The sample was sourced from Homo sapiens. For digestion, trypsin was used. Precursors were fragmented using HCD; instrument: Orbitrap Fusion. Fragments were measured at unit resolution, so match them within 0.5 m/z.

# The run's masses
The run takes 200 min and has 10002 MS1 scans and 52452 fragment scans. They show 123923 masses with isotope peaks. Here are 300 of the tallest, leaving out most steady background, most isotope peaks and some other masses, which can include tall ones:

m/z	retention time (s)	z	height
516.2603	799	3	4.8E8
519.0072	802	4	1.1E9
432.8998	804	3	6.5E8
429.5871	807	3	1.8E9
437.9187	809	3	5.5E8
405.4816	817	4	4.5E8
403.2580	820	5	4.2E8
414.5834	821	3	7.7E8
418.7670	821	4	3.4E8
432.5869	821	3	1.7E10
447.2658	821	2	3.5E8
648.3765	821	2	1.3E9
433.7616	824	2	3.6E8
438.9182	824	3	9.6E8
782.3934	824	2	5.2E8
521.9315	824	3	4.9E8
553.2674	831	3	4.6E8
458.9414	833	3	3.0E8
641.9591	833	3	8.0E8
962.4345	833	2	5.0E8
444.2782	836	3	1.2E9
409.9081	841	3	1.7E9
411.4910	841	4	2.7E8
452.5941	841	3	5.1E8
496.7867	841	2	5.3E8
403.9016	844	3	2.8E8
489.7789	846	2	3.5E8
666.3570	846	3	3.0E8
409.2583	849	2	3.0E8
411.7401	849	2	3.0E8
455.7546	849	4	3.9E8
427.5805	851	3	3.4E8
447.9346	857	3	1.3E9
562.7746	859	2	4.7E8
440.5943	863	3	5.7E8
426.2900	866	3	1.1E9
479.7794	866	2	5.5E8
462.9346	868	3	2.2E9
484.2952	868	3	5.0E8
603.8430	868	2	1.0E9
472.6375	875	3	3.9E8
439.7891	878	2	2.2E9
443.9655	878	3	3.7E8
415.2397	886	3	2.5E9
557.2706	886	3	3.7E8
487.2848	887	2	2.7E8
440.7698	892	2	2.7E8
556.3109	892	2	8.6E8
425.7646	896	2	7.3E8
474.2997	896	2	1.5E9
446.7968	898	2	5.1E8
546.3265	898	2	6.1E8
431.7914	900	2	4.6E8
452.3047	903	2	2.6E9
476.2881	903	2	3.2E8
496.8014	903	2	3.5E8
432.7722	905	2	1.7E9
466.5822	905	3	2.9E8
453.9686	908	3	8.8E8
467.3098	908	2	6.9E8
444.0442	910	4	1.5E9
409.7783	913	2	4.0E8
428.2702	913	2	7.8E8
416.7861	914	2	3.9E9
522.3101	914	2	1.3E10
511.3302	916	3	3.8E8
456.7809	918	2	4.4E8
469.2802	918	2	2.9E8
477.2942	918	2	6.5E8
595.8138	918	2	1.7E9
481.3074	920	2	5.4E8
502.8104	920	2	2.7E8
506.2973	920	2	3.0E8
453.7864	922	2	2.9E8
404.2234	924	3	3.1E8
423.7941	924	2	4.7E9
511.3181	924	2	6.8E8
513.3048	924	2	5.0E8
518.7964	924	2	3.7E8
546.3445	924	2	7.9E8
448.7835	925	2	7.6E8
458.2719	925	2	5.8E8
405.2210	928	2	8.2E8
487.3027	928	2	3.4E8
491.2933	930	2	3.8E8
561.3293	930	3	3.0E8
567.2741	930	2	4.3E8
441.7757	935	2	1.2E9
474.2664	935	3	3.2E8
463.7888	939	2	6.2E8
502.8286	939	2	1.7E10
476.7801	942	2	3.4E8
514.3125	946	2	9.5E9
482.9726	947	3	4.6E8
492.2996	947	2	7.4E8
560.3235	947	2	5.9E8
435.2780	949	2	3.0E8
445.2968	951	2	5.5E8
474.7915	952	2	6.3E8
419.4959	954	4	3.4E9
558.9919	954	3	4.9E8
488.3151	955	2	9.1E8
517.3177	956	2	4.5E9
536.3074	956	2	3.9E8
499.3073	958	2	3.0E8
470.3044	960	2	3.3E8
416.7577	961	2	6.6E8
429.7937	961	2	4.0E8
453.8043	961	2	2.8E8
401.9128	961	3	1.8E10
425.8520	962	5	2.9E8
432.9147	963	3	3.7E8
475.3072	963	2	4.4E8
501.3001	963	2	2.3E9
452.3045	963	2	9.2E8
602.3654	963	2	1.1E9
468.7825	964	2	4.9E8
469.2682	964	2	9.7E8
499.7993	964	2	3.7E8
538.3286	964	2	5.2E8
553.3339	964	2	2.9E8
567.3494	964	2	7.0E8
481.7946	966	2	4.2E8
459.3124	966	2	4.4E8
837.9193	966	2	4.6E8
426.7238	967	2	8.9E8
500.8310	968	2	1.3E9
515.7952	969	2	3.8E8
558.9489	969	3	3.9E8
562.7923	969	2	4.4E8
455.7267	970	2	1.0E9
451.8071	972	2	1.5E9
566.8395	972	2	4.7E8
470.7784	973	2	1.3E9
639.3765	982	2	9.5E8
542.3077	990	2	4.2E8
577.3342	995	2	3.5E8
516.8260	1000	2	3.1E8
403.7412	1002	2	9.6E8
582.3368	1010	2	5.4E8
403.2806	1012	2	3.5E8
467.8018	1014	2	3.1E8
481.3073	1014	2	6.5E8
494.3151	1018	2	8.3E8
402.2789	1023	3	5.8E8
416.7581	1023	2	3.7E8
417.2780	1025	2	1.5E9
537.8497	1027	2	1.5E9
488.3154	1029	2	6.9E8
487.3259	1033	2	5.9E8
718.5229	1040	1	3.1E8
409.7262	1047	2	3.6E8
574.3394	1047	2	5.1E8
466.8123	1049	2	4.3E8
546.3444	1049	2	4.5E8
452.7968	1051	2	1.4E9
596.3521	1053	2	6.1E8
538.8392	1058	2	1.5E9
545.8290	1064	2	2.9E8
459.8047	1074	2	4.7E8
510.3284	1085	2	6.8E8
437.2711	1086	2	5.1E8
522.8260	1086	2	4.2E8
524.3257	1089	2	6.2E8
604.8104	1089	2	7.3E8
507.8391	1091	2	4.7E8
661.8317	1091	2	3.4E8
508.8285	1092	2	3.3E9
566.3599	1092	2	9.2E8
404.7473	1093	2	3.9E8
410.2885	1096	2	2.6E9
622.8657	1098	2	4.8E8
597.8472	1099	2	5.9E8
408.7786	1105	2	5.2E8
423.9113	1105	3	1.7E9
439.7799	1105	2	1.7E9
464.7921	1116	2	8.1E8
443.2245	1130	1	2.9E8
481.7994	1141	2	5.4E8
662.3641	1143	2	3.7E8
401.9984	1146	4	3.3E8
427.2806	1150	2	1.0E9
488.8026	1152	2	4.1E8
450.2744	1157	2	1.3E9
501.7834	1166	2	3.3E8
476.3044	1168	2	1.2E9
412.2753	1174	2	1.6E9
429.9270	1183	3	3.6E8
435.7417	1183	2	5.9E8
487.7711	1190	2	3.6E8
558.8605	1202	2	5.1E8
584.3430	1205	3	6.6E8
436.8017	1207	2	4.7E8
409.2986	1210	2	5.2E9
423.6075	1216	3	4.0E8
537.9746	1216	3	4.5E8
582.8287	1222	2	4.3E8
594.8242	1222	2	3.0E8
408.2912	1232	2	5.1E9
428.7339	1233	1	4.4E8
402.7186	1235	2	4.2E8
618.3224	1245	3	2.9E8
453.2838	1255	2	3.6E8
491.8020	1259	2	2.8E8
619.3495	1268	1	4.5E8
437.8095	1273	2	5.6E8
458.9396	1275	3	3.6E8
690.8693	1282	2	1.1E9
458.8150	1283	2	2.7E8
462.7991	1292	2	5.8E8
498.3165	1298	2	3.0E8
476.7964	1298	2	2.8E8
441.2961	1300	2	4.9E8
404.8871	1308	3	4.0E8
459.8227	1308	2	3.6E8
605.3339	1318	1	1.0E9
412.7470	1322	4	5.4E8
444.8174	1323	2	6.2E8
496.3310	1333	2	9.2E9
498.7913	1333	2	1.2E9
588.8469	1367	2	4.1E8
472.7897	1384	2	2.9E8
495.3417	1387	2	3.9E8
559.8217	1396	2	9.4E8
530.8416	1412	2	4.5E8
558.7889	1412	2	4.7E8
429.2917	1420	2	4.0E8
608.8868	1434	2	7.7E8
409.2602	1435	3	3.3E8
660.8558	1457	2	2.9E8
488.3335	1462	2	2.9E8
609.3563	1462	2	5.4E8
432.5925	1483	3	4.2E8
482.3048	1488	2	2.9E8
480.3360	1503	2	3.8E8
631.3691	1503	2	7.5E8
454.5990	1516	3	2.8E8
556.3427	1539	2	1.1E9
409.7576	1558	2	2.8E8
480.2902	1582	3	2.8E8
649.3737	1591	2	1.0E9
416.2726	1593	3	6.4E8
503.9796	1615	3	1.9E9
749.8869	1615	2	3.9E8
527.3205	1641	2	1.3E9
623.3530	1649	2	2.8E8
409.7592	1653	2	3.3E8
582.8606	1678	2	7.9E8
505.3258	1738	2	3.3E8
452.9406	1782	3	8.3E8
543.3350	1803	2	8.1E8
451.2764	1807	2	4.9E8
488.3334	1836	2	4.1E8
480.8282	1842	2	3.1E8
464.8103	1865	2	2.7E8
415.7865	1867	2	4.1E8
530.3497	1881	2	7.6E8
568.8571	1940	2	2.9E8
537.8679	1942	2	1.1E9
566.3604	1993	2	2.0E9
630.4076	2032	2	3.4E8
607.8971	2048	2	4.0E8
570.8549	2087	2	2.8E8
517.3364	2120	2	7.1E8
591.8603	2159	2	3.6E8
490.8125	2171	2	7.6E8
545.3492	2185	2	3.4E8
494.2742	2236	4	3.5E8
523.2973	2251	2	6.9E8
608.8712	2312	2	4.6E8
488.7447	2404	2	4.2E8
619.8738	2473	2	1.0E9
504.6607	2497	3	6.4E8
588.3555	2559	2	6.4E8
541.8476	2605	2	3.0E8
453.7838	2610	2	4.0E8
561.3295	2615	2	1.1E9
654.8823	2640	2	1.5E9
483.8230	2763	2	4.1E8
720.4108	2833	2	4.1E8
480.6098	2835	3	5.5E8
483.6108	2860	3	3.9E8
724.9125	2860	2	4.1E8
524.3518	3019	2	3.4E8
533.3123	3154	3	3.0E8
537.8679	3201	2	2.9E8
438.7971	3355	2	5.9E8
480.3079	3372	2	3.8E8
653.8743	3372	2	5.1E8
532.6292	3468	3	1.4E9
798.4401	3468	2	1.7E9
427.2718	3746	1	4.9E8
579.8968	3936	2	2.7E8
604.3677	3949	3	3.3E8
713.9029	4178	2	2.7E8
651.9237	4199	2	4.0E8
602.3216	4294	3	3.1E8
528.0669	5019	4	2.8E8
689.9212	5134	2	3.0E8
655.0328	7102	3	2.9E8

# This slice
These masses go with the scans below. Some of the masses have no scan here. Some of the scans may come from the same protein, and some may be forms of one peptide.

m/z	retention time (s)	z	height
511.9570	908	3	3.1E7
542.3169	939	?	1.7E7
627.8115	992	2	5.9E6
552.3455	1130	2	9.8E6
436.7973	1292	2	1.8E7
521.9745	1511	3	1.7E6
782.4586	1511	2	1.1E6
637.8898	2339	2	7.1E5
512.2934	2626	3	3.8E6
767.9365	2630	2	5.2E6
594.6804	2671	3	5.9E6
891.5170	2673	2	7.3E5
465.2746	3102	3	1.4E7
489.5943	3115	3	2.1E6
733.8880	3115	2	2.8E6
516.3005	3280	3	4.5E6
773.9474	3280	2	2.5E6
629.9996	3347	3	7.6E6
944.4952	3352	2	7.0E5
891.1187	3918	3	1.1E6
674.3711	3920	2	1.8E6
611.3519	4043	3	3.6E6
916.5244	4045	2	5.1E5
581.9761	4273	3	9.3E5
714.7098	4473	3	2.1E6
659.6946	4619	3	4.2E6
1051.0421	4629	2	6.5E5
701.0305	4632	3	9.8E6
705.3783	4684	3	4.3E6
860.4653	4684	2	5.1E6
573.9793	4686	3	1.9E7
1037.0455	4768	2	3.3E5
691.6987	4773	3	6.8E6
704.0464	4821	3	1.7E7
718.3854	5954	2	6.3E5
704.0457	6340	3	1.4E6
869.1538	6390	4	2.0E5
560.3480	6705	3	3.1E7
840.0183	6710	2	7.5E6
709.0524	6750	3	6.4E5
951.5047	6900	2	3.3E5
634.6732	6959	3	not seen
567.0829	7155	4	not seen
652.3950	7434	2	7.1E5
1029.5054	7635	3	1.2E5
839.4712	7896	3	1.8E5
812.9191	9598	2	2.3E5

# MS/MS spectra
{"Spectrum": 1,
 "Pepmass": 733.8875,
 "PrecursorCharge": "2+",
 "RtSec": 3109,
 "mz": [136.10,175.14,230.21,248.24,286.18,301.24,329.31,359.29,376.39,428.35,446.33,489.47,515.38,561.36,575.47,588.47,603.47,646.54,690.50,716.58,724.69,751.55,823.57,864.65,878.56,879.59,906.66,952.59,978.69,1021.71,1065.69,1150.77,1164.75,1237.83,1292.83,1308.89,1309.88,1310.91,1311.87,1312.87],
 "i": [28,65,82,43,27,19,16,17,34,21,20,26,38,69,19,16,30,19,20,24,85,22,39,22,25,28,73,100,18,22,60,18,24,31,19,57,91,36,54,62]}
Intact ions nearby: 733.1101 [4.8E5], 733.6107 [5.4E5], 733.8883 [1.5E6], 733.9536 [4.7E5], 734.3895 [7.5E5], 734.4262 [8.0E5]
Rank 1: (tmt)-SEDYVELVQR
ID confidence: confident
Source protein: Multifunctional procollagen lysine hydroxylase and glycosyltransferase LH3 (PLOD3, O60568)
Ions assigned: 175.14 = y1, 515.38 = y4, 906.66 = y7, 1021.71 = y8, 1150.77 = y9, 446.33 = b2, 561.36 = b3, 823.57 = b5, 952.59 = b6, 1065.69 = b7, 1164.75 = b8, 1292.83 = b9, 428.35 = b2-H2O, 136.10 = Imm-Y

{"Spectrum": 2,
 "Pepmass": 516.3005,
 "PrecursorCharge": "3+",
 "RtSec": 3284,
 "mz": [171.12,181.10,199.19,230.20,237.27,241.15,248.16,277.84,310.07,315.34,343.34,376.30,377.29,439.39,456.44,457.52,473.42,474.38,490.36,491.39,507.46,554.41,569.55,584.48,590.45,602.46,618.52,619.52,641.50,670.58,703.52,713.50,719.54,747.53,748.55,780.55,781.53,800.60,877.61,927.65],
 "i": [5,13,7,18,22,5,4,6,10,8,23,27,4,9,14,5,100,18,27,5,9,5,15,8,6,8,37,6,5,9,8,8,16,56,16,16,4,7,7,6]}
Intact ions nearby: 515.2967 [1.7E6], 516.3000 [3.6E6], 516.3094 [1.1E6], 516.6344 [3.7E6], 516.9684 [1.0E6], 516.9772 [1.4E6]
Rank 1: (tmt)-IFQEPTEPK(tmt)
ID confidence: confident
Source protein: Ribonucleoside-diphosphate reductase subunit M2 (RRM2, P31350)
Ions assigned: 376.30 = y1, 473.42 = y2, 237.27 = y2 2+, 602.46 = y3, 703.52 = y4, 800.60 = y5, 343.34 = b1, 490.36 = b2, 618.52 = b3, 747.53 = b4, 584.48 = y3-H2O, 927.65 = b6-H2O, 315.34 = a1, 590.45 = a3, 456.44 = y6-H2O 2+ or y2-NH3, 377.29 = y1 M+1, 474.38 = y2 M+1, 491.39 = b2 M+1, 619.52 = b3 M+1, 748.55 = b4 M+1

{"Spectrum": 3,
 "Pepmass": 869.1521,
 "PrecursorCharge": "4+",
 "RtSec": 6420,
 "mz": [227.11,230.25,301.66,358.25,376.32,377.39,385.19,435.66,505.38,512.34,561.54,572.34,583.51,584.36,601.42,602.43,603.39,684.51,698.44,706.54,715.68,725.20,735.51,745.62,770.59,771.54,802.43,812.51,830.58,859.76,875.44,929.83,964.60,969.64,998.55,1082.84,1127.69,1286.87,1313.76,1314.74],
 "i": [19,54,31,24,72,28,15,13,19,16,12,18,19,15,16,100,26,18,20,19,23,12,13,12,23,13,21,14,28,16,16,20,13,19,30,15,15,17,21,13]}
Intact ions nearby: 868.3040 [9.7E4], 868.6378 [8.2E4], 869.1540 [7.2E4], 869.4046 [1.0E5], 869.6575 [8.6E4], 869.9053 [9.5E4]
Rank 1: (tmt)-AGPGADNGEEGEIEEEMENPEMVDLPEK(tmt)
ID confidence: confident
Source protein: Metastasis-associated protein MTA1 (MTA1, Q13330)
Ions assigned: 376.32 = y1, 505.38 = y2, 602.43 = y3, 301.66 = y3 2+, 715.68 = y4, 830.58 = y5, 929.83 = y6, 1286.87 = y9, 512.34 = b4, 583.51 = b5, 698.44 = b6, 812.51 = b7, 998.55 = b9, 1127.69 = b10, 358.25 = b2 or y1-H2O, 1313.76 = b12 or b23-H2O 2+, 603.39 = y3 M+1

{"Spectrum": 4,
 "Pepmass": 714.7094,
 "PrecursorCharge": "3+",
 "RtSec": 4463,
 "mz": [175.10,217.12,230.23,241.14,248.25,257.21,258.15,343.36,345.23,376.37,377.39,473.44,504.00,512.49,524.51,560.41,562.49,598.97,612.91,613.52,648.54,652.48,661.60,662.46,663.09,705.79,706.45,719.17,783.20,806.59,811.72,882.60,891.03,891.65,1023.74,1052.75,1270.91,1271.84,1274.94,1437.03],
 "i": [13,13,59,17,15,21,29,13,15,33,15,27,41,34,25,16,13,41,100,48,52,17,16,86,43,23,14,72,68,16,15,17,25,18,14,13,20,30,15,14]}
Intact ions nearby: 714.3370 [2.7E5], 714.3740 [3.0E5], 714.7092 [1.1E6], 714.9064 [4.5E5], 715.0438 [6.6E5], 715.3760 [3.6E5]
Rank 1: (tmt)-RHEILQW(diox)VLQTDSQQ
ID confidence: fairly confident
Source protein: Leucine-rich repeat-containing protein 59 (LRRC59, Q96AG4)
Ions assigned: 706.45 = y6, 652.48 = b3, 504.00 = b6 2+, 612.91 = b7 2+, 662.46 = b8 2+, 1437.03 = b9, 719.17 = b9 2+, 783.20 = b10 2+, 891.03 = b12 2+, 257.21 = y2-H2O, 258.15 = y2-NH3, 345.23 = y3-NH3

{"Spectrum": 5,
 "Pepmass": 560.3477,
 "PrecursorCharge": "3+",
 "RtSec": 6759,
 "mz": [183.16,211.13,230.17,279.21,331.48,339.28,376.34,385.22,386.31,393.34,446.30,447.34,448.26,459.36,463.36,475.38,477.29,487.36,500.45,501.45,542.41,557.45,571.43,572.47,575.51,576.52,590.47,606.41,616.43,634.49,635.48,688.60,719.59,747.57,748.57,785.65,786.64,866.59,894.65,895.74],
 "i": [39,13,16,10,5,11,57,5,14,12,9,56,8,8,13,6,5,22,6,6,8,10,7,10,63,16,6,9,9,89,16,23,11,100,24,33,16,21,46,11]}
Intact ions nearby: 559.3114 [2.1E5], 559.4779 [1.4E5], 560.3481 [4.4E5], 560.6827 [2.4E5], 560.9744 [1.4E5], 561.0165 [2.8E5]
Rank 1: (tmt)-GVTFLFPIQAK(tmt)
ID confidence: confident
Source protein: Nucleolar RNA helicase 2 (DDX21, Q9NR30)
Ions assigned: 376.34 = y1, 447.34 = y2, 575.51 = y3, 688.60 = y4, 785.65 = y5, 393.34 = y5 2+, 386.31 = b2, 487.36 = b3, 634.49 = b4, 747.57 = b5, 894.65 = b6, 557.45 = y3-H2O, 616.43 = b4-H2O, 459.36 = a3, 448.26 = y2 M+1, 576.52 = y3 M+1, 635.48 = b4 M+1, 748.57 = b5 M+1, 786.64 = y5 M+1, 895.74 = b6 M+1

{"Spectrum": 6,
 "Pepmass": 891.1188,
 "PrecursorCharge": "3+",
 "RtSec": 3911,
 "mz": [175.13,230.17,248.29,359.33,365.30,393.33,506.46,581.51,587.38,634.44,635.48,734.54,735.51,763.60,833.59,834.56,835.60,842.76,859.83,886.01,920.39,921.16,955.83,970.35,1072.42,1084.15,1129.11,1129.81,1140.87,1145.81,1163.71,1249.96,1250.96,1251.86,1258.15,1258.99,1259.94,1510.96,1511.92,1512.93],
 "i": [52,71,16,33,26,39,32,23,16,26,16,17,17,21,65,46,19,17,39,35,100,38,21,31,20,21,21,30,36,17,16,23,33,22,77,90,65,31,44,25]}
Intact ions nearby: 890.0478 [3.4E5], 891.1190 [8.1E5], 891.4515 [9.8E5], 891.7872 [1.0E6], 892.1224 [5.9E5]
Rank 1: (tmt)-YLQEQNRPYSSQDVFGNLQR
ID confidence: confident
Source protein: Homologous-pairing protein 2 homolog (PSMC3IP, Q9P2W1)
Ions assigned: 175.13 = y1, 587.38 = y5, 734.54 = y6, 833.59 = y7, 1163.71 = y10, 1250.96 = y11, 1510.96 = y13, 393.33 = b1, 506.46 = b2, 634.44 = b3, 763.60 = b4, 581.51 = b7 2+, 1258.99 = b8, 920.39 = b13 2+, 365.30 = a1, 735.51 = a4, 1251.86 = y11 M+1, 1259.94 = b8 M+1

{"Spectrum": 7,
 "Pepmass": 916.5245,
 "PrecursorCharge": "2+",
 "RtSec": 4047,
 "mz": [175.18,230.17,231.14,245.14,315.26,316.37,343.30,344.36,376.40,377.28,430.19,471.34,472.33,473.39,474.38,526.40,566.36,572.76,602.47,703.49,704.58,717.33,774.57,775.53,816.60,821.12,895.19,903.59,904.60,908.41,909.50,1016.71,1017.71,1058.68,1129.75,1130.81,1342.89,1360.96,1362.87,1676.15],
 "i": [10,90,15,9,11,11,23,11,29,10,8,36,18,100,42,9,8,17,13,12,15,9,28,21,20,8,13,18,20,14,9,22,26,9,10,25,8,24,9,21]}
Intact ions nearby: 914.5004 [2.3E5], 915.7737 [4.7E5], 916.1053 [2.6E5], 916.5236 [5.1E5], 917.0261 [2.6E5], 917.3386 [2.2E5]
Rank 1: (tmt)-LQTSDELLTEPK(tmt)
ID confidence: confident
Source protein: RAD50-interacting protein 1 (RINT1, Q6NUQ1)
Ions assigned: 376.40 = y1, 473.39 = y2, 602.47 = y3, 703.49 = y4, 816.60 = y5, 1058.68 = y7, 343.30 = b1, 471.34 = b2, 774.57 = b5, 903.59 = b6, 1016.71 = b7, 1129.75 = b8, 315.26 = a1, 908.41 = precursor-NH3 2+, 377.28 = y1 M+1, 474.38 = y2 M+1

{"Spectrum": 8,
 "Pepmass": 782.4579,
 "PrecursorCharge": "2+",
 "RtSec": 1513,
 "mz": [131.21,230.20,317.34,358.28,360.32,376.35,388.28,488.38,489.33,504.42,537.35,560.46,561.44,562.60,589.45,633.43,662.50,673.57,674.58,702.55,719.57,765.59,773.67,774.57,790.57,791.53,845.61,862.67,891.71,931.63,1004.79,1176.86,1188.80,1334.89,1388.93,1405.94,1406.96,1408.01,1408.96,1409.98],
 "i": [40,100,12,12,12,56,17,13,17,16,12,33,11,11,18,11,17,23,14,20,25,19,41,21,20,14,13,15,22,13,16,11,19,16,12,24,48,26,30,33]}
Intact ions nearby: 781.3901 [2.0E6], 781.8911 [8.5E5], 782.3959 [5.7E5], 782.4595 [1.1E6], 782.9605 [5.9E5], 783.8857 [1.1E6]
Rank 1: (tmt)-SATALTAGGTGAK(tmt)
ID confidence: confident
Source protein: Pseudouridylate synthase 1 homolog (PUS1, Q9Y606)
Ions assigned: 376.35 = y1, 504.42 = y3, 662.50 = y5, 719.57 = y6, 790.57 = y7, 891.71 = y8, 1004.79 = y9, 1176.86 = y11, 317.34 = b1, 388.28 = b2, 489.33 = b3, 560.46 = b4, 673.57 = b5, 845.61 = b7, 1188.80 = b12, 358.28 = y1-H2O, 702.55 = y6-NH3, 360.32 = a2, 931.63 = a9, 773.67 = precursor-H2O 2+, 561.44 = b4 M+1

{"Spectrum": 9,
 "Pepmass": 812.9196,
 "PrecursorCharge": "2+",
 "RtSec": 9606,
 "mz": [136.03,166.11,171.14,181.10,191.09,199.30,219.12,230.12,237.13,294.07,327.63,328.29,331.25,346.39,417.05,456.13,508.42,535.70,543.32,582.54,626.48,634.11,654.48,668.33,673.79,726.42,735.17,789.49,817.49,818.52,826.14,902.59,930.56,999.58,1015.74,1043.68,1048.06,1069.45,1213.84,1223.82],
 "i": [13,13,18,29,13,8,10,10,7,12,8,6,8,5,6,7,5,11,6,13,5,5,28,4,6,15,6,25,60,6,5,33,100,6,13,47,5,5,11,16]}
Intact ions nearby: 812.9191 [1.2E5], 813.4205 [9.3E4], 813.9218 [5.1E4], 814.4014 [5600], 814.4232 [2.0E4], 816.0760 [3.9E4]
Rank 1: (tmt)-TYC(cam)YLLPTFAF
ID confidence: confident
Source protein: Pseudouridylate synthase 1 homolog (PUS1, Q9Y606)
Ions assigned: 166.11 = y1, 237.13 = y2, 582.54 = y5, 331.25 = b1, 654.48 = b3, 817.49 = b4, 930.56 = b5, 1043.68 = b6, 219.12 = y2-H2O, 1223.82 = b8-H2O, 626.48 = a3, 789.49 = a4, 902.59 = a5, 1015.74 = a6, 1213.84 = a8, 136.03 = Imm-Y, 818.52 = b4 M+1

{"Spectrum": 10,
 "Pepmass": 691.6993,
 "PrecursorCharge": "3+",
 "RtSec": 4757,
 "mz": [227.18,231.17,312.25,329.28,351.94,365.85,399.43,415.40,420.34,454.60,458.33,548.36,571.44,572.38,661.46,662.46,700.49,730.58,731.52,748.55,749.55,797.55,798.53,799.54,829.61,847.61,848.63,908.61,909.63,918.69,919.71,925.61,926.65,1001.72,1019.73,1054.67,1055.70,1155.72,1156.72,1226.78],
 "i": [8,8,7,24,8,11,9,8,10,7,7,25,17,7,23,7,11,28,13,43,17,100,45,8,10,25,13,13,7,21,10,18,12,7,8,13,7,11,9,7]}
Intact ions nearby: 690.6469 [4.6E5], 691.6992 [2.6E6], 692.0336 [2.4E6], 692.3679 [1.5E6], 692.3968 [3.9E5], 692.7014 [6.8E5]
Rank 1: (tmt)-W(kyn)QLSVATEQPELEGPR
ID confidence: fairly confident
Source protein: Nucleolar RNA helicase 2 (DDX21, Q9NR30)
Ions assigned: 329.28 = y3, 458.33 = y4, 571.44 = y5, 700.49 = y6, 797.55 = y7, 399.43 = y7 2+, 925.61 = y8, 1054.67 = y9, 1155.72 = y10, 1226.78 = y11, 420.34 = b1, 548.36 = b2, 661.46 = b3, 748.55 = b4, 847.61 = b5, 918.69 = b6, 1019.73 = b7, 312.25 = y3-NH3, 730.58 = b4-H2O, 829.61 = b5-H2O, 1001.72 = b7-H2O, 572.38 = y5 M+1, 662.46 = b3 M+1, 749.55 = b4 M+1, 798.53 = y7 M+1, 848.63 = b5 M+1, 919.71 = b6 M+1, 926.65 = y8 M+1, 1055.70 = y9 M+1, 1156.72 = y10 M+1

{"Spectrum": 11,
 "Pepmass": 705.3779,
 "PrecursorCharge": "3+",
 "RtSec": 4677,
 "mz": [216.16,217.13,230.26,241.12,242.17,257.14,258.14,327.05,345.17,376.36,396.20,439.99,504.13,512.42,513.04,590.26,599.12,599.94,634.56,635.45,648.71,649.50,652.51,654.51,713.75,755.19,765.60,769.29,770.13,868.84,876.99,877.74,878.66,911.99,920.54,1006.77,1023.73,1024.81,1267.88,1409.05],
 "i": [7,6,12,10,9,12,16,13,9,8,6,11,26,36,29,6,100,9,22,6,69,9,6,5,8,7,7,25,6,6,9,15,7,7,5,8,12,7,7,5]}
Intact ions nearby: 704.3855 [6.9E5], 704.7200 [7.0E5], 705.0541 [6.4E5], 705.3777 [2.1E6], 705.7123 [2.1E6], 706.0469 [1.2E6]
Against scan 4, the neutral mass is about 27.99 Da lighter. The peaks in common include that scan's b3 and b6 2+. Shifted by that mass, divided by the ion's charge: that scan's b7 2+ to 599.12, b8 2+ to 648.71, b9 to 1409.05, b10 2+ to 769.29, b12 2+ to 876.99.
Rank 1: (tmt)-RHEILQW(kyn)VLQTDSQQ
ID confidence: fairly confident
Source protein: Leucine-rich repeat-containing protein 59 (LRRC59, Q96AG4)
Ions assigned: 652.51 = b3, 327.05 = b3 2+, 765.60 = b4, 439.99 = b5 2+, 1006.77 = b6, 504.13 = b6 2+, 599.12 = b7 2+, 648.71 = b8 2+, 1409.05 = b9, 769.29 = b10 2+, 513.04 = b10 3+, 876.99 = b12 2+, 920.54 = b13 2+, 257.14 = y2-H2O, 258.14 = y2-NH3, 345.17 = y3-NH3, 634.56 = b3-H2O, 635.45 = b3-H2O M+1

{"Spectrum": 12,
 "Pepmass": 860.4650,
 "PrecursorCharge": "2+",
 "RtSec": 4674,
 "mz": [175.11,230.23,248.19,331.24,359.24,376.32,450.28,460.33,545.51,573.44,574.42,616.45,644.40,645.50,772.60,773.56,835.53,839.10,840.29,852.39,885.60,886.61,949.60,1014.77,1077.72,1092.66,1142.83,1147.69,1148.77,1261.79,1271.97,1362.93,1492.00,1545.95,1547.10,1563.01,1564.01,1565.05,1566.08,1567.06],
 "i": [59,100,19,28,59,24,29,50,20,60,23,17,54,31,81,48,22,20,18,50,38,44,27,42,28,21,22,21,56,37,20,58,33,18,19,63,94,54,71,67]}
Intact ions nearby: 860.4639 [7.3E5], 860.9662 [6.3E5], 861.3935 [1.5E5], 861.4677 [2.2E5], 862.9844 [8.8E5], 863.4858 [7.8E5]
Rank 1: (tmt)-ETLAQLQQEFQR
ID confidence: confident
Source protein: Prefoldin subunit 6 (PFDN6, O15212)
Ions assigned: 175.11 = y1, 450.28 = y3, 835.53 = y6, 1147.69 = y9, 359.24 = b1, 460.33 = b2, 573.44 = b3, 644.40 = b4, 772.60 = b5, 885.60 = b6, 1545.95 = b11, 331.24 = a1, 545.51 = a3, 616.45 = a4, 574.42 = b3 M+1, 773.56 = b5 M+1, 1547.10 = b11 M+1

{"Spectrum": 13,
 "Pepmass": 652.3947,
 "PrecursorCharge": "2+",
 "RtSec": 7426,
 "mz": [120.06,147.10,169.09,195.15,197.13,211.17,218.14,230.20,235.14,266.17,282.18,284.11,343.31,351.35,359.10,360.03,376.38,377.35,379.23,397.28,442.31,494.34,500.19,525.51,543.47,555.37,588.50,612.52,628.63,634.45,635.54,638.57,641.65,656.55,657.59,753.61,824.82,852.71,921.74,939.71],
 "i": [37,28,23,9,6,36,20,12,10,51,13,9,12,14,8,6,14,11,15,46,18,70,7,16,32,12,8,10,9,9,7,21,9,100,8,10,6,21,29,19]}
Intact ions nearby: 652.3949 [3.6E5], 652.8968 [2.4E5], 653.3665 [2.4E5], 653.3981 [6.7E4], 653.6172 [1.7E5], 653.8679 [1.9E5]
Rank 1: (tmt)-LVTLPVSFAQ
ID confidence: confident
Source protein: Leucine-rich repeat-containing protein 59 (LRRC59, Q96AG4)
Ions assigned: 147.10 = y1, 218.14 = y2, 343.31 = b1, 442.31 = b2, 543.47 = b3, 656.55 = b4, 753.61 = b5, 852.71 = b6, 939.71 = b7, 525.51 = b3-H2O, 638.57 = b4-H2O, 921.74 = b7-H2O, 120.06 = Imm-F, 657.59 = b4 M+1

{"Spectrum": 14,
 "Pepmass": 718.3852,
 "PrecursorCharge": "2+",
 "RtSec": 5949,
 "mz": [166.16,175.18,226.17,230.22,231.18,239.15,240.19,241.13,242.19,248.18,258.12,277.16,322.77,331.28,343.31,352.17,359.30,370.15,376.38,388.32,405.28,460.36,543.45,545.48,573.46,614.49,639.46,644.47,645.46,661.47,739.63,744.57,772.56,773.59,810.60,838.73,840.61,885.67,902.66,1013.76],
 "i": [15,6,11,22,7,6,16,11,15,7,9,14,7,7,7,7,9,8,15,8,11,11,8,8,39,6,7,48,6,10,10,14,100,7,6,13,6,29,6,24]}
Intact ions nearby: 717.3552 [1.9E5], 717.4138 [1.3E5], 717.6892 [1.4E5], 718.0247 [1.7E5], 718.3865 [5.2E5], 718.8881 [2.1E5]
Relative to scan 12, the neutral mass is about 284.16 Da lighter. Shared peaks include that scan's b1, b2, b3, b4, b5 and b6. Moved by the same mass: that scan's y3 to 166.16 (y1 here).
Rank 1: (tmt)-ETLAQLQQEF
ID confidence: confident
Source protein: Prefoldin subunit 6 (PFDN6, O15212)
Ions assigned: 166.16 = y1, 359.30 = b1, 460.36 = b2, 573.46 = b3, 644.47 = b4, 772.56 = b5, 885.67 = b6, 1013.76 = b7, 277.16 = y2-H2O, 405.28 = y3-H2O, 331.28 = a1, 545.48 = a3, 744.57 = a5, 645.46 = b4 M+1, 773.59 = b5 M+1

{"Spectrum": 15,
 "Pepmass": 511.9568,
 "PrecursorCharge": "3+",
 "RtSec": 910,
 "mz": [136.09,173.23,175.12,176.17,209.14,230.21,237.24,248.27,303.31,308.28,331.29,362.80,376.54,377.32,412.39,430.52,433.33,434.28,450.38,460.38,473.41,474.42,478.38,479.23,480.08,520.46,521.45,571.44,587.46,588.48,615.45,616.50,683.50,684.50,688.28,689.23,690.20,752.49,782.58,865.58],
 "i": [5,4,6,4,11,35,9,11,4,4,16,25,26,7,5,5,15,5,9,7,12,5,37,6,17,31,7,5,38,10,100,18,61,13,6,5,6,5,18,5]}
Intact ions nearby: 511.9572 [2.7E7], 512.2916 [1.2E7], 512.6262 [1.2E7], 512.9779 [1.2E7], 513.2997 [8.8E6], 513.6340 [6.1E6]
Rank 1: (tmt)-TFHHVYSGK(tmt)
ID confidence: confident
Source protein: Nucleolar RNA helicase 2 (DDX21, Q9NR30)
Ions assigned: 433.33 = y2, 520.46 = y3, 683.50 = y4, 782.58 = y5, 331.29 = b1, 478.38 = b2, 615.45 = b3, 308.28 = b3 2+, 752.49 = b4, 303.31 = a1, 450.38 = a2, 587.46 = a3, 376.54 = y1 or b4 2+, 136.09 = Imm-Y, 434.28 = y2 M+1, 479.23 = b2 M+1, 521.45 = y3 M+1, 616.50 = b3 M+1, 684.50 = y4 M+1

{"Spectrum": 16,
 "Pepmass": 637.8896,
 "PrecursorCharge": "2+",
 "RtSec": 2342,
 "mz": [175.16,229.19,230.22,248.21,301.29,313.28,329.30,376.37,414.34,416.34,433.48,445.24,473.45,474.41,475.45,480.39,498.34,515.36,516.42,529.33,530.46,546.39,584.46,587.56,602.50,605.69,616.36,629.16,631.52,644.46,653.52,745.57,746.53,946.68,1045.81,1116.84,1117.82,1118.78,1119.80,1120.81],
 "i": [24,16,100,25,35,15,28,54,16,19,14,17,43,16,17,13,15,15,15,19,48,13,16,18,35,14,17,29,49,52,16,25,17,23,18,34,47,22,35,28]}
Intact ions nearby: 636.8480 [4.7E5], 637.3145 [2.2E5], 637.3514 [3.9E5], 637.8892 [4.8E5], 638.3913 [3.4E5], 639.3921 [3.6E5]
Rank 1: (tmt)-VSLDTPGK(tmt)
ID confidence: confident
Source protein: Glyoxalase domain-containing protein 4 (GLOD4, Q9HC38)
Ions assigned: 376.37 = y1, 433.48 = y2, 530.46 = y3, 631.52 = y4, 746.53 = y5, 946.68 = y7, 329.30 = b1, 416.34 = b2, 529.33 = b3, 644.46 = b4, 745.57 = b5, 301.29 = a1, 629.16 = precursor-H2O 2+

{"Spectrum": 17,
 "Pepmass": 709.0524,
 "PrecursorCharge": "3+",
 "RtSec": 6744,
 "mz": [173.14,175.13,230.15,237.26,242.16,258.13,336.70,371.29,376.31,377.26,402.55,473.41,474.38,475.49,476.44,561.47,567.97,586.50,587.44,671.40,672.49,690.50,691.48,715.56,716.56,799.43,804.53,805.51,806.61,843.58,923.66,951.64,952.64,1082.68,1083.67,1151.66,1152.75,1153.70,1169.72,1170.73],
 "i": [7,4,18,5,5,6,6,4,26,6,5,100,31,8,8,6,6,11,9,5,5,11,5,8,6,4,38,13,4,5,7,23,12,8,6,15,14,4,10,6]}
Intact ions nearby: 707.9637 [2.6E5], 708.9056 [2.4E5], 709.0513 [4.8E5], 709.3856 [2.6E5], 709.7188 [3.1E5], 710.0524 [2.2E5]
Rank 1: (tmt)-MLSENFMSLQEIPK(tmt)
ID confidence: confident
Source protein: DNA-directed RNA polymerase III subunit RPC3 (POLR3C, Q9BUI4)
Ions assigned: 376.31 = y1, 473.41 = y2, 237.26 = y2 2+, 586.50 = y3, 715.56 = y4, 843.58 = y5, 561.47 = b3, 690.50 = b4, 804.53 = b5, 951.64 = b6, 1082.68 = b7, 1169.72 = b8, 672.49 = b4-H2O, 1151.66 = b8-H2O, 923.66 = a6, 377.26 = y1 M+1, 691.48 = b4 M+1, 805.51 = b5 M+1, 952.64 = b6 M+1, 1083.67 = b7 M+1, 1170.73 = b8 M+1

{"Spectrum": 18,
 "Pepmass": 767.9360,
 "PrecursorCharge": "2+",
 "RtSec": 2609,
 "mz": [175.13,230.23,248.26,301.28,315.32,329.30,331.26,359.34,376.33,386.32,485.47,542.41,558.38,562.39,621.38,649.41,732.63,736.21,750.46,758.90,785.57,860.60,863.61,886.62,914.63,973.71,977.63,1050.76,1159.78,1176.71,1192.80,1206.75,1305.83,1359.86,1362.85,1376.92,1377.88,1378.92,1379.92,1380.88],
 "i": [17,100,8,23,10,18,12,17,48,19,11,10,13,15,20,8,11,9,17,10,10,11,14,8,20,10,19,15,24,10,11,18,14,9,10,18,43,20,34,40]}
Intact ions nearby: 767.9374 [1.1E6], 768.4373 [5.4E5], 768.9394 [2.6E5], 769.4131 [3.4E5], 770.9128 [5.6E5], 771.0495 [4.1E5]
Rank 1: (tmt)-VGVGTC(cam)GIADK(tmt)
ID confidence: fairly confident
Source protein: Survival of motor neuron-related-splicing factor 30 (SMNDC1, O75940)
Ions assigned: 376.33 = y1, 562.39 = y3, 732.63 = y5, 1206.75 = y10, 329.30 = b1, 386.32 = b2, 485.47 = b3, 542.41 = b4, 860.60 = b7, 973.71 = b8, 1159.78 = b10, 359.34 = y1-NH3, 785.57 = b6-H2O, 301.28 = a1, 758.90 = precursor-H2O 2+

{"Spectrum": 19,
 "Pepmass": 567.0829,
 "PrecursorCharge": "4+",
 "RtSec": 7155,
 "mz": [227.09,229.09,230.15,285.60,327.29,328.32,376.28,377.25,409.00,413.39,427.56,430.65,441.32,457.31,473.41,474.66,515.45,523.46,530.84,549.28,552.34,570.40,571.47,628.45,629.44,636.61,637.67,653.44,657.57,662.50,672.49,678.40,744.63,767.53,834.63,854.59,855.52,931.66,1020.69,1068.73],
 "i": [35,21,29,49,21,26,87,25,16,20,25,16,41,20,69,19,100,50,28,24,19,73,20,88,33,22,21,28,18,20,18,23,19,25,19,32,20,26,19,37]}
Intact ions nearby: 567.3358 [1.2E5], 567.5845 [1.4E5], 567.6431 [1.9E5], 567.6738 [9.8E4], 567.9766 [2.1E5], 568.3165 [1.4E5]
Rank 1: (tmt)-GLDIPEVDLVIQSSPPK(tmt)
ID confidence: confident
Source protein: Nucleolar RNA helicase 2 (DDX21, Q9NR30)
Ions assigned: 376.28 = y1, 473.41 = y2, 570.40 = y3, 657.57 = y4, 744.63 = y5, 515.45 = b3, 628.45 = b4, 854.59 = b6, 1068.73 = b8, 377.25 = y1 M+1, 571.47 = y3 M+1, 629.44 = b4 M+1

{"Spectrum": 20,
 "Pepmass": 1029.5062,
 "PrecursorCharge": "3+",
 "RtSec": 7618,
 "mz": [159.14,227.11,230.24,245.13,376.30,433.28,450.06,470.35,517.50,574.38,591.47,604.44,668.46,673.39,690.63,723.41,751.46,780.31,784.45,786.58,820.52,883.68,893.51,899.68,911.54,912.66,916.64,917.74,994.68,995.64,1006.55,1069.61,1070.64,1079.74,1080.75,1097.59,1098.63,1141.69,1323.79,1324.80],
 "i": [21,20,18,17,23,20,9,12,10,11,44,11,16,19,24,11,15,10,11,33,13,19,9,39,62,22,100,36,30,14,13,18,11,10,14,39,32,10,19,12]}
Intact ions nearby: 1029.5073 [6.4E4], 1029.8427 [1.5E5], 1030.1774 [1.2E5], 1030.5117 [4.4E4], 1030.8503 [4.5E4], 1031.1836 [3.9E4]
Rank 1: (tmt)-SAESFC(cam)WPEWGLAEQYPEVGTGK(tmt)
ID confidence: confident
Source protein: Multifunctional procollagen lysine hydroxylase and glycosyltransferase LH3 (PLOD3, O60568)
Ions assigned: 376.30 = y1, 433.28 = y2, 591.47 = y4, 690.63 = y5, 916.64 = y7, 1079.74 = y8, 604.44 = b4, 751.46 = b5, 911.54 = b6, 1097.59 = b7, 1323.79 = b9, 574.38 = y4-NH3, 893.51 = b6-H2O, 1069.61 = a7, 517.50 = b3 or y3-NH3, 159.14 = Imm-W, 912.66 = b6 M+1, 917.74 = y7 M+1, 1098.63 = b7 M+1, 1324.80 = b9 M+1

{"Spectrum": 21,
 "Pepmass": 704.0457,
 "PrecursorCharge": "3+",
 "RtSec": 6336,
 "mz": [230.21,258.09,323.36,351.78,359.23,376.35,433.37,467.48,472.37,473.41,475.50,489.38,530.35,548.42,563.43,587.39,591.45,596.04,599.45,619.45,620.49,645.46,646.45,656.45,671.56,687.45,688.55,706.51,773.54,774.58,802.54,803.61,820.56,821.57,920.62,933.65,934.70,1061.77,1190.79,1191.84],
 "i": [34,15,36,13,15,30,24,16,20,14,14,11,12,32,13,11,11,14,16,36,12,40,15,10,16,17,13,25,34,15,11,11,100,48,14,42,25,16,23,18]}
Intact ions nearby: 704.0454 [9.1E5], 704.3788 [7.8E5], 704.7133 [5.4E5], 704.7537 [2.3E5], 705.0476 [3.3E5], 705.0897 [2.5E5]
Rank 1: (tmt)-ELFSNLQEFAGPS(fo)GK(tmt)
ID confidence: fairly confident
Source protein: Thiol S-methyltransferase TMT1A (TMT1A, Q9H8H3)
Ions assigned: 376.35 = y1, 433.37 = y2, 548.42 = y3, 645.46 = y4, 323.36 = y4 2+, 351.78 = y5 2+, 773.54 = y6, 920.62 = y7, 359.23 = b1, 472.37 = b2, 619.45 = b3, 706.51 = b4, 820.56 = b5, 933.65 = b6, 467.48 = b6 2+, 1061.77 = b7, 1190.79 = b8, 596.04 = b8 2+, 530.35 = y3-H2O, 802.54 = b5-H2O, 591.45 = a3, 620.49 = b3 M+1, 646.45 = y4 M+1, 774.58 = y6 M+1, 821.57 = b5 M+1, 934.70 = b6 M+1, 1191.84 = b8 M+1

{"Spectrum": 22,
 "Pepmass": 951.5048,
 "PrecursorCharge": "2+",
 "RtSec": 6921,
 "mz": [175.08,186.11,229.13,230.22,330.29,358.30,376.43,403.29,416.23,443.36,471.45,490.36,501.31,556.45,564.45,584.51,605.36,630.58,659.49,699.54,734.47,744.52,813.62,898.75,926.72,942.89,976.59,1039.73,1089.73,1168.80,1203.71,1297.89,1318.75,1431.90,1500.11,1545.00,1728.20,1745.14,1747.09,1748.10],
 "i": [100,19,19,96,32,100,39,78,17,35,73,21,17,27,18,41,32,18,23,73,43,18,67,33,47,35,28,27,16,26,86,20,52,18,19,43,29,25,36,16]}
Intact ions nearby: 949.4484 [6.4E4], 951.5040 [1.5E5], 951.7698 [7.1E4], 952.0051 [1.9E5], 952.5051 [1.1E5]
Rank 1: (tmt)-QLIDNILEESDIDR
ID confidence: confident
Source protein: Calcium and integrin-binding protein 1 (CIB1, Q99828)
Ions assigned: 175.08 = y1, 403.29 = y3, 605.36 = y5, 734.47 = y6, 976.59 = y8, 1089.73 = y9, 1203.71 = y10, 1318.75 = y11, 1431.90 = y12, 1545.00 = y13, 358.30 = b1, 471.45 = b2, 584.51 = b3, 699.54 = b4, 813.62 = b5, 926.72 = b6, 1039.73 = b7, 1168.80 = b8, 1297.89 = b9, 1728.20 = b13, 501.31 = y4-NH3, 330.29 = a1, 443.36 = a2, 556.45 = a3, 942.89 = precursor-H2O 2+

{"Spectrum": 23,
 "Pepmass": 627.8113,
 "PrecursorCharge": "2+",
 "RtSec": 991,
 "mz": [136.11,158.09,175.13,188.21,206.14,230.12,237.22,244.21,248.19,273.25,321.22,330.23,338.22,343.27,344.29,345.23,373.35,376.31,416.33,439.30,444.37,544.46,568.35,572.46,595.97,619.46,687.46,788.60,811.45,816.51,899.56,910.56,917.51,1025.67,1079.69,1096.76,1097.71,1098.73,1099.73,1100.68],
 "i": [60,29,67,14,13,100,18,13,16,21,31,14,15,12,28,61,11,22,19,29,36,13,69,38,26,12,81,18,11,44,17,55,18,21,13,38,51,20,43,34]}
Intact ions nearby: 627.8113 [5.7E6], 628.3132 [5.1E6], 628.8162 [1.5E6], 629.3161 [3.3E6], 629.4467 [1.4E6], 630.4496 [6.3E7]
Rank 1: (tmt)-DVQDETYR
ID confidence: confident
Source protein: Pseudouridylate synthase 1 homolog (PUS1, Q9Y606)
Ions assigned: 175.13 = y1, 338.22 = y2, 439.30 = y3, 568.35 = y4, 811.45 = y6, 910.56 = y7, 345.23 = b1, 444.37 = b2, 572.46 = b3, 687.46 = b4, 816.51 = b5, 917.51 = b6, 158.09 = y1-NH3, 321.22 = y2-NH3, 899.56 = b6-H2O, 416.33 = a2, 544.46 = a3, 136.11 = Imm-Y

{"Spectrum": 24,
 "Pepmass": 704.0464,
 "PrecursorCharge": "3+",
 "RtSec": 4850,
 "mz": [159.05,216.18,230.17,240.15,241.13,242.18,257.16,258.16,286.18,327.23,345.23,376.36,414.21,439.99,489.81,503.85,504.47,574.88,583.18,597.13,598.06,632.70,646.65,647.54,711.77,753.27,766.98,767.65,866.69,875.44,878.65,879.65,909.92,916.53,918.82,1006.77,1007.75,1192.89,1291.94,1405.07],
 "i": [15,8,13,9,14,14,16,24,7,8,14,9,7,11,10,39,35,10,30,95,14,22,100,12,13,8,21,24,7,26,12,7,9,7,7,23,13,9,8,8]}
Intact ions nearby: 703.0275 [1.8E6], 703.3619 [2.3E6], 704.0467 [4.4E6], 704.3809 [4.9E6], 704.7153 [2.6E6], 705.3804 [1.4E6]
Against scan 11, the neutral mass is about 3.99 Da lighter. Recurring here: scan 11's b5 2+, b6 and b6 2+. Moved by the same mass, divided by the ion's charge: scan 11's b7 2+ to 597.13, b8 2+ to 646.65, b9 to 1405.07, b10 2+ to 766.98, b12 2+ to 875.44.
Rank 1: (tmt)-RHEILQWVLQTDSQQ
ID confidence: confident
Source protein: Leucine-rich repeat-containing protein 59 (LRRC59, Q96AG4)
Ions assigned: 878.65 = b5, 439.99 = b5 2+, 1006.77 = b6, 503.85 = b6 2+, 1192.89 = b7, 597.13 = b7 2+, 1291.94 = b8, 646.65 = b8 2+, 1405.07 = b9, 766.98 = b10 2+, 875.44 = b12 2+, 918.82 = b13 2+, 257.16 = y2-H2O, 258.16 = y2-NH3, 345.23 = y3-NH3, 909.92 = b13-H2O 2+ or b13-NH3 2+, 159.05 = Imm-W, 879.65 = b5 M+1, 1007.75 = b6 M+1

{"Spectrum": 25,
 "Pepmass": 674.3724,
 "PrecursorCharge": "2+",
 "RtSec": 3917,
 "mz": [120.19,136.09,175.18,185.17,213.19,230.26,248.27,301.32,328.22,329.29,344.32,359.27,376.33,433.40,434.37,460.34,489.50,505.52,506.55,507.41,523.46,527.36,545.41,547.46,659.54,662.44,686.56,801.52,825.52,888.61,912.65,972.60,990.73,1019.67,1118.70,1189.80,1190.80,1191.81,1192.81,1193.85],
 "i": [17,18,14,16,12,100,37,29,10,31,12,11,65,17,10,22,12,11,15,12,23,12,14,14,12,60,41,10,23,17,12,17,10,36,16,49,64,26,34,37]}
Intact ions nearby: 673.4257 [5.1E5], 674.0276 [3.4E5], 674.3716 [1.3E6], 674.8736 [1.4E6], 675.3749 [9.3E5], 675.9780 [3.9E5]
Rank 1: (tmt)-VMSDYFK(tmt)
ID confidence: confident
Source protein: Conserved oligomeric Golgi complex subunit 5 (COG5, Q9UP83)
Ions assigned: 376.33 = y1, 523.46 = y2, 686.56 = y3, 801.52 = y4, 888.61 = y5, 1019.67 = y6, 329.29 = b1, 460.34 = b2, 547.46 = b3, 662.44 = b4, 825.52 = b5, 972.60 = b6, 359.27 = y1-NH3, 505.52 = y2-H2O, 301.32 = a1, 120.19 = Imm-F, 136.09 = Imm-Y

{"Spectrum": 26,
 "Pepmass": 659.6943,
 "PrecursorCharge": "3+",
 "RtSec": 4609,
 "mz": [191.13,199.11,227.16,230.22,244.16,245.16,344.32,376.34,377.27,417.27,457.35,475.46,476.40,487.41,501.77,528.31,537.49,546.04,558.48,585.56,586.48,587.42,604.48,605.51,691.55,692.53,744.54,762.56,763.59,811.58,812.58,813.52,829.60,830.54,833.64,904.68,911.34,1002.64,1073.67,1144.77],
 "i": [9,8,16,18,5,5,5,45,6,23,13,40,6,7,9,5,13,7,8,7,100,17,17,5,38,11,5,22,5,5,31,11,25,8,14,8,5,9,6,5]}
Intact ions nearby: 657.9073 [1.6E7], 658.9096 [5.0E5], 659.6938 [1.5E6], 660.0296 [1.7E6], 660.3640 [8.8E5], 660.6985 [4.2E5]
Rank 1: (tmt)-SASNTAAEFGEPLPK(tmt)
ID confidence: doubtful
Close rivals: (tmt)-FVPAEM(ox)GTHTVSVK(tmt) - doubtful
Different peptides fit this precursor.
Source protein: Zinc finger protein 217 (ZNF217, O75362), if the peptide is right
Ions assigned, assuming the first: 376.34 = y1, 586.48 = y3, 812.58 = y5, 475.46 = b3, 457.35 = b3-H2O, 546.04 = b9-H2O 2+, 377.27 = y1 M+1, 476.40 = b3 M+1, 587.42 = y3 M+1, 813.52 = y5 M+1

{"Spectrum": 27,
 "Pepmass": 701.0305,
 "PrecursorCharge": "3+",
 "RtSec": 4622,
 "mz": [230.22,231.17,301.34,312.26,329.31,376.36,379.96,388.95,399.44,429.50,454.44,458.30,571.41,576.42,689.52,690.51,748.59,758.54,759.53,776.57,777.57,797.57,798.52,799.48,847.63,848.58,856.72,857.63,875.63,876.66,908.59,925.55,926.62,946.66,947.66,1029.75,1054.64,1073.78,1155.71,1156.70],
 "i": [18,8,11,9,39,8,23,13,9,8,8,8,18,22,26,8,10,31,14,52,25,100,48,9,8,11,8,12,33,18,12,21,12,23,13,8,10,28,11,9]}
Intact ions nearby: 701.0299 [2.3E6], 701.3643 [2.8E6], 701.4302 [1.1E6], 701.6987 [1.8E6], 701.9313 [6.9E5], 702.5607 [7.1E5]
Compared with scan 10, the neutral mass is about 27.99 Da heavier. The peaks in common include scan 10's y3, y4, y5, y7, y7 2+, y8, y9 and y10. Moved by the same mass: scan 10's b2 to 576.42, b3 to 689.52, b4 to 776.57, b5 to 875.63, b6 to 946.66.
Rank 1: (tmt)-W(diox)QLSVATEQPELEGPR
ID confidence: fairly confident
Source protein: Nucleolar RNA helicase 2 (DDX21, Q9NR30)
Ions assigned: 329.31 = y3, 458.30 = y4, 571.41 = y5, 797.57 = y7, 399.44 = y7 2+, 925.55 = y8, 1054.64 = y9, 1155.71 = y10, 576.42 = b2, 689.52 = b3, 776.57 = b4, 388.95 = b4 2+, 875.63 = b5, 946.66 = b6, 312.26 = y3-NH3, 908.59 = y8-NH3, 454.44 = y8-H2O 2+, 758.54 = b4-H2O, 857.63 = b5-H2O, 1029.75 = b7-H2O, 748.59 = a4, 847.63 = a5, 690.51 = b3 M+1, 777.57 = b4 M+1, 798.52 = y7 M+1, 876.66 = b5 M+1, 926.62 = y8 M+1, 947.66 = b6 M+1, 1156.70 = y10 M+1

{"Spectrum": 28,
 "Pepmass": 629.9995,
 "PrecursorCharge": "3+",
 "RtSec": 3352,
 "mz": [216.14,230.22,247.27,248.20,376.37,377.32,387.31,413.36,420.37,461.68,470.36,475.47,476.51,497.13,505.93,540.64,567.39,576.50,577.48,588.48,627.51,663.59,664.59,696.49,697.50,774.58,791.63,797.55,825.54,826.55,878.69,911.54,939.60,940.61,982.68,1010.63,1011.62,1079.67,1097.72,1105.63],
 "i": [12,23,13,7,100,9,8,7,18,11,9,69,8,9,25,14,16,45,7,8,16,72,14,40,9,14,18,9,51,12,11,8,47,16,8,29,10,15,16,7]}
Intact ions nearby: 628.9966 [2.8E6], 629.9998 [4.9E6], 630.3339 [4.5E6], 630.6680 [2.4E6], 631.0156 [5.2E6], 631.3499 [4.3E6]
Rank 1: (tmt)-W(kyn)FEENASQSTVK(tmt)
ID confidence: fairly confident
Source protein: Interleukin enhancer-binding factor 2 (ILF2, Q12905)
Ions assigned: 376.37 = y1, 475.47 = y2, 576.50 = y3, 663.59 = y4, 791.63 = y5, 878.69 = y6, 420.37 = b1, 567.39 = b2, 696.49 = b3, 825.54 = b4, 413.36 = b4 2+, 939.60 = b5, 470.36 = b5 2+, 1010.63 = b6, 505.93 = b6 2+, 1097.72 = b7, 774.58 = y5-NH3, 497.13 = b6-H2O 2+, 1079.67 = b7-H2O, 540.64 = b7-H2O 2+, 797.55 = a4, 911.54 = a5, 377.32 = y1 M+1, 476.51 = y2 M+1, 577.48 = y3 M+1, 664.59 = y4 M+1, 697.50 = b3 M+1, 826.55 = b4 M+1, 940.61 = b5 M+1, 1011.62 = b6 M+1

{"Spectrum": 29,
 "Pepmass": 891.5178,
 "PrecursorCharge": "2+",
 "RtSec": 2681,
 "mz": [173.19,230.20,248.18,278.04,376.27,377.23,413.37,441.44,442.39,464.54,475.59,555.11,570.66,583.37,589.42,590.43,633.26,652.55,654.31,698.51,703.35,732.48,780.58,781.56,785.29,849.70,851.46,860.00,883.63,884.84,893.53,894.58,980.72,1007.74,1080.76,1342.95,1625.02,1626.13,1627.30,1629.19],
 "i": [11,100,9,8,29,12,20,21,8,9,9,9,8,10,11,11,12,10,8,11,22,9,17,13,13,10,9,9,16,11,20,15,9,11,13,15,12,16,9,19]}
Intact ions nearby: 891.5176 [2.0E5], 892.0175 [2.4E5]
Rank 1: (tmt)-PNPNQISVNNVK(tmt)
ID confidence: confident
Source protein: Metastasis-associated protein MTA1 (MTA1, Q13330)
Ions assigned: 376.27 = y1, 475.59 = y2, 589.42 = y3, 703.35 = y4, 441.44 = b2, 652.55 = b4, 780.58 = b5, 893.53 = b6, 980.72 = b7, 413.37 = a2, 442.39 = b2 M+1

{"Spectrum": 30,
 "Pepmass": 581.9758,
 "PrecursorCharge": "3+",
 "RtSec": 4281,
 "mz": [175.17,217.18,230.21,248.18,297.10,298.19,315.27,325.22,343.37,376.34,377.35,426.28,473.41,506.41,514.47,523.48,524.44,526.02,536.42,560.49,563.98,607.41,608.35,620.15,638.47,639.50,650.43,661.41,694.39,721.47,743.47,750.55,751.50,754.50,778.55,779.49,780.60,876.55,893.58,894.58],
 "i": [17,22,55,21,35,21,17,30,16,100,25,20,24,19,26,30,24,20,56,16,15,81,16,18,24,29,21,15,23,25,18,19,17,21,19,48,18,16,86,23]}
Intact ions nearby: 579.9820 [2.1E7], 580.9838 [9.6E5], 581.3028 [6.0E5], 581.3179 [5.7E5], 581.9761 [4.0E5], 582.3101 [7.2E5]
Rank 1: (tmt)-IYSGENPFAC(cam)K(tmt)
ID confidence: confident
Source protein: Zinc finger protein OZF (ZNF146, Q15072)
Ions assigned: 376.34 = y1, 536.42 = y2, 607.41 = y3, 754.50 = y4, 426.28 = y5 2+, 620.15 = y9 2+, 343.37 = b1, 506.41 = b2, 650.43 = b4, 779.49 = b5, 893.58 = b6, 560.49 = b8-H2O 2+, 315.27 = a1, 377.35 = y1 M+1, 608.35 = y3 M+1, 780.60 = b5 M+1, 894.58 = b6 M+1

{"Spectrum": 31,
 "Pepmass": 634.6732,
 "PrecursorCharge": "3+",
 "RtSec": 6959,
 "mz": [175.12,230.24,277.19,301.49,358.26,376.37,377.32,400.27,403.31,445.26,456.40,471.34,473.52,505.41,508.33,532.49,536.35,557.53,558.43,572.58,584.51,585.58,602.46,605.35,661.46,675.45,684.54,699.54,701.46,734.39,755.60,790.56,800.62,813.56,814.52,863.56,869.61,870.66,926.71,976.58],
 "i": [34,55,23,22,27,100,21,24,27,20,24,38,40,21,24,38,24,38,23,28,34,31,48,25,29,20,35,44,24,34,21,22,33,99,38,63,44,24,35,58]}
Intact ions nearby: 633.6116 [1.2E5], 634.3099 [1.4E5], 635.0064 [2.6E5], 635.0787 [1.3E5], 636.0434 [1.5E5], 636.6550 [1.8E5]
The same neutral mass as scan 22, in a different charge state. Shared peaks include that scan's b4, b5, b6, y1, y3, y5, y6 and y8.
Rank 1: (tmt)-QLIDNILEESDIDR
ID confidence: confident
Source protein: Calcium and integrin-binding protein 1 (CIB1, Q99828)
Ions assigned: 175.12 = y1, 403.31 = y3, 605.35 = y5, 734.39 = y6, 863.56 = y7, 976.58 = y8, 602.46 = y10 2+, 358.26 = b1, 471.34 = b2, 584.51 = b3, 699.54 = b4, 813.56 = b5, 926.71 = b6, 536.35 = y9-H2O 2+, 814.52 = b5 M+1

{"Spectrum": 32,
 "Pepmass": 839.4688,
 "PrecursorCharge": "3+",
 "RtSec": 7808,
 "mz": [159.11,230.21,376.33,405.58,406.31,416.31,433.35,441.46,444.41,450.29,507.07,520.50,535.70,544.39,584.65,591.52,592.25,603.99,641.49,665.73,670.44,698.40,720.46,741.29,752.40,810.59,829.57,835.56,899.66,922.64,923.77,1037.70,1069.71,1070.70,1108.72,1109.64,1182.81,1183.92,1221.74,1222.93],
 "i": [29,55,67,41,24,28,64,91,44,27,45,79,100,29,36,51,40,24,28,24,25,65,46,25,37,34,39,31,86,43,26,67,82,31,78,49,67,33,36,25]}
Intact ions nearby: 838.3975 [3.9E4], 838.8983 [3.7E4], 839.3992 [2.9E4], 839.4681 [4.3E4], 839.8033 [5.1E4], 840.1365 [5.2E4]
Rank 1: (tmt)-TIPEASALGLILADSDEASGK(tmt)
ID confidence: confident
Source protein: PAN2-PAN3 deadenylation complex catalytic subunit PAN2 (PAN2, Q504Q3)
Ions assigned: 376.33 = y1, 433.35 = y2, 520.50 = y3, 591.52 = y4, 720.46 = y5, 835.56 = y6, 922.64 = y7, 1037.70 = y8, 1108.72 = y9, 1221.74 = y10, 444.41 = b2, 670.44 = b4, 899.66 = b7, 450.29 = b7 2+, 1069.71 = b9, 1182.81 = b10, 592.25 = b10 2+, 810.59 = b6-H2O, 416.31 = y2-NH3 or a2, 923.77 = y7 M+1, 1070.70 = b9 M+1, 1109.64 = y9 M+1, 1183.92 = b10 M+1, 1222.93 = y10 M+1

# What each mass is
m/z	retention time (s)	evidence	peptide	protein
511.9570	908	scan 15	(tmt)-TFHHVYSGK(tmt)	DDX21
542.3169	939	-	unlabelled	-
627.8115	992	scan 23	(tmt)-DVQDETYR	PUS1
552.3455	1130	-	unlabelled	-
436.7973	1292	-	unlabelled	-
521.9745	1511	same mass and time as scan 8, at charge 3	(tmt)-SATALTAGGTGAK(tmt)	PUS1
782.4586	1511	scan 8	(tmt)-SATALTAGGTGAK(tmt)	PUS1
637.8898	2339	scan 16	(tmt)-VSLDTPGK(tmt)	GLOD4
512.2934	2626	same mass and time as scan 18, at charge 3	(tmt)-VGVGTC(cam)GIADK(tmt)	SMNDC1
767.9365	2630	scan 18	(tmt)-VGVGTC(cam)GIADK(tmt)	SMNDC1
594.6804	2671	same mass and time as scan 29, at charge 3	(tmt)-PNPNQISVNNVK(tmt)	MTA1
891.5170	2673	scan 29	(tmt)-PNPNQISVNNVK(tmt)	MTA1
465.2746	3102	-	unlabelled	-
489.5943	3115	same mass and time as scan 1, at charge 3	(tmt)-SEDYVELVQR	PLOD3
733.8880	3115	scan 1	(tmt)-SEDYVELVQR	PLOD3
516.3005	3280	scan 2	(tmt)-IFQEPTEPK(tmt)	RRM2
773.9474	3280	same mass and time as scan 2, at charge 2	(tmt)-IFQEPTEPK(tmt)	RRM2
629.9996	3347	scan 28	(tmt)-W(kyn)FEENASQSTVK(tmt)	ILF2
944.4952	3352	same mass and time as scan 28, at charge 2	(tmt)-W(kyn)FEENASQSTVK(tmt)	ILF2
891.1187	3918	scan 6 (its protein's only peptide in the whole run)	(tmt)-YLQEQNRPYSSQDVFGNLQR	PSMC3IP (rests on one peptide)
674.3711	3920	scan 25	(tmt)-VMSDYFK(tmt)	COG5
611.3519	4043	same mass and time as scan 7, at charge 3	(tmt)-LQTSDELLTEPK(tmt)	RINT1
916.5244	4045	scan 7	(tmt)-LQTSDELLTEPK(tmt)	RINT1
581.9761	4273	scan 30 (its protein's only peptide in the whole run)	(tmt)-IYSGENPFAC(cam)K(tmt)	ZNF146 (rests on one peptide)
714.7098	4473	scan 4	(tmt)-RHEILQW(diox)VLQTDSQQ	LRRC59
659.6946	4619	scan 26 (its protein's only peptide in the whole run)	(tmt)-SASNTAAEFGEPLPK(tmt) (only a guess)	ZNF217, if the peptide is right (rests on one peptide)
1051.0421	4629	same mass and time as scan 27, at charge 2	(tmt)-W(diox)QLSVATEQPELEGPR	DDX21
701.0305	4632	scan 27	(tmt)-W(diox)QLSVATEQPELEGPR	DDX21
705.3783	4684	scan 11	(tmt)-RHEILQW(kyn)VLQTDSQQ	LRRC59
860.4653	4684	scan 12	(tmt)-ETLAQLQQEFQR	PFDN6
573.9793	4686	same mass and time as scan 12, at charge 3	(tmt)-ETLAQLQQEFQR	PFDN6
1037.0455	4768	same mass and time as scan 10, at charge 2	(tmt)-W(kyn)QLSVATEQPELEGPR	DDX21
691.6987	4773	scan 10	(tmt)-W(kyn)QLSVATEQPELEGPR	DDX21
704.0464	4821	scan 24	(tmt)-RHEILQWVLQTDSQQ	LRRC59
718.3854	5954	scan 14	(tmt)-ETLAQLQQEF	PFDN6
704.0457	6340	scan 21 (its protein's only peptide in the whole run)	(tmt)-ELFSNLQEFAGPS(fo)GK(tmt)	TMT1A (rests on one peptide)
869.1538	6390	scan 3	(tmt)-AGPGADNGEEGEIEEEMENPEMVDLPEK(tmt)	MTA1
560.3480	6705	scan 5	(tmt)-GVTFLFPIQAK(tmt)	DDX21
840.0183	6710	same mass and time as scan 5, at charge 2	(tmt)-GVTFLFPIQAK(tmt)	DDX21
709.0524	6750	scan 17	(tmt)-MLSENFMSLQEIPK(tmt)	POLR3C
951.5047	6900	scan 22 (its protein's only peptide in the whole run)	(tmt)-QLIDNILEESDIDR	CIB1 (rests on one peptide)
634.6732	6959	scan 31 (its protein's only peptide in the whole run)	(tmt)-QLIDNILEESDIDR	CIB1 (rests on one peptide)
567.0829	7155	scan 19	(tmt)-GLDIPEVDLVIQSSPPK(tmt)	DDX21
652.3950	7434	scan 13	(tmt)-LVTLPVSFAQ	LRRC59
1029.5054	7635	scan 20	(tmt)-SAESFC(cam)WPEWGLAEQYPEVGTGK(tmt)	PLOD3
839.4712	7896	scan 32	(tmt)-TIPEASALGLILADSDEASGK(tmt)	PAN2
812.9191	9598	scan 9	(tmt)-TYC(cam)YLLPTFAF	PUS1

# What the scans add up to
- Scans 1 and 20: 2 peptides of Multifunctional procollagen lysine hydroxylase and glycosyltransferase LH3 (PLOD3, O60568). These scans cover residues 139-161 and 441-450 of its 738 residues.
- Scans 3 and 29: 2 peptides of Metastasis-associated protein MTA1 (MTA1, Q13330). These scans cover residues 71-98 and 362-373 of its 715 residues.
- Scans 4, 11, 13 and 24: 2 peptides of Leucine-rich repeat-containing protein 59 (LRRC59, Q96AG4). These scans cover residues 97-106 and 293-307 of its 307 residues.
- Scans 5, 10, 15, 19 and 27: 4 peptides of Nucleolar RNA helicase 2 (DDX21, Q9NR30). These scans cover residues 205-224, 500-516 and 703-718 of its 783 residues.
- Scans 8, 9 and 23: 3 peptides of Pseudouridylate synthase 1 homolog (PUS1, Q9Y606). These scans cover residues 200-210, 216-223 and 400-412 of its 427 residues.
- Scans 12 and 14: 2 peptides of Prefoldin subunit 6 (PFDN6, O15212). These scans cover residues 106-117 of its 129 residues.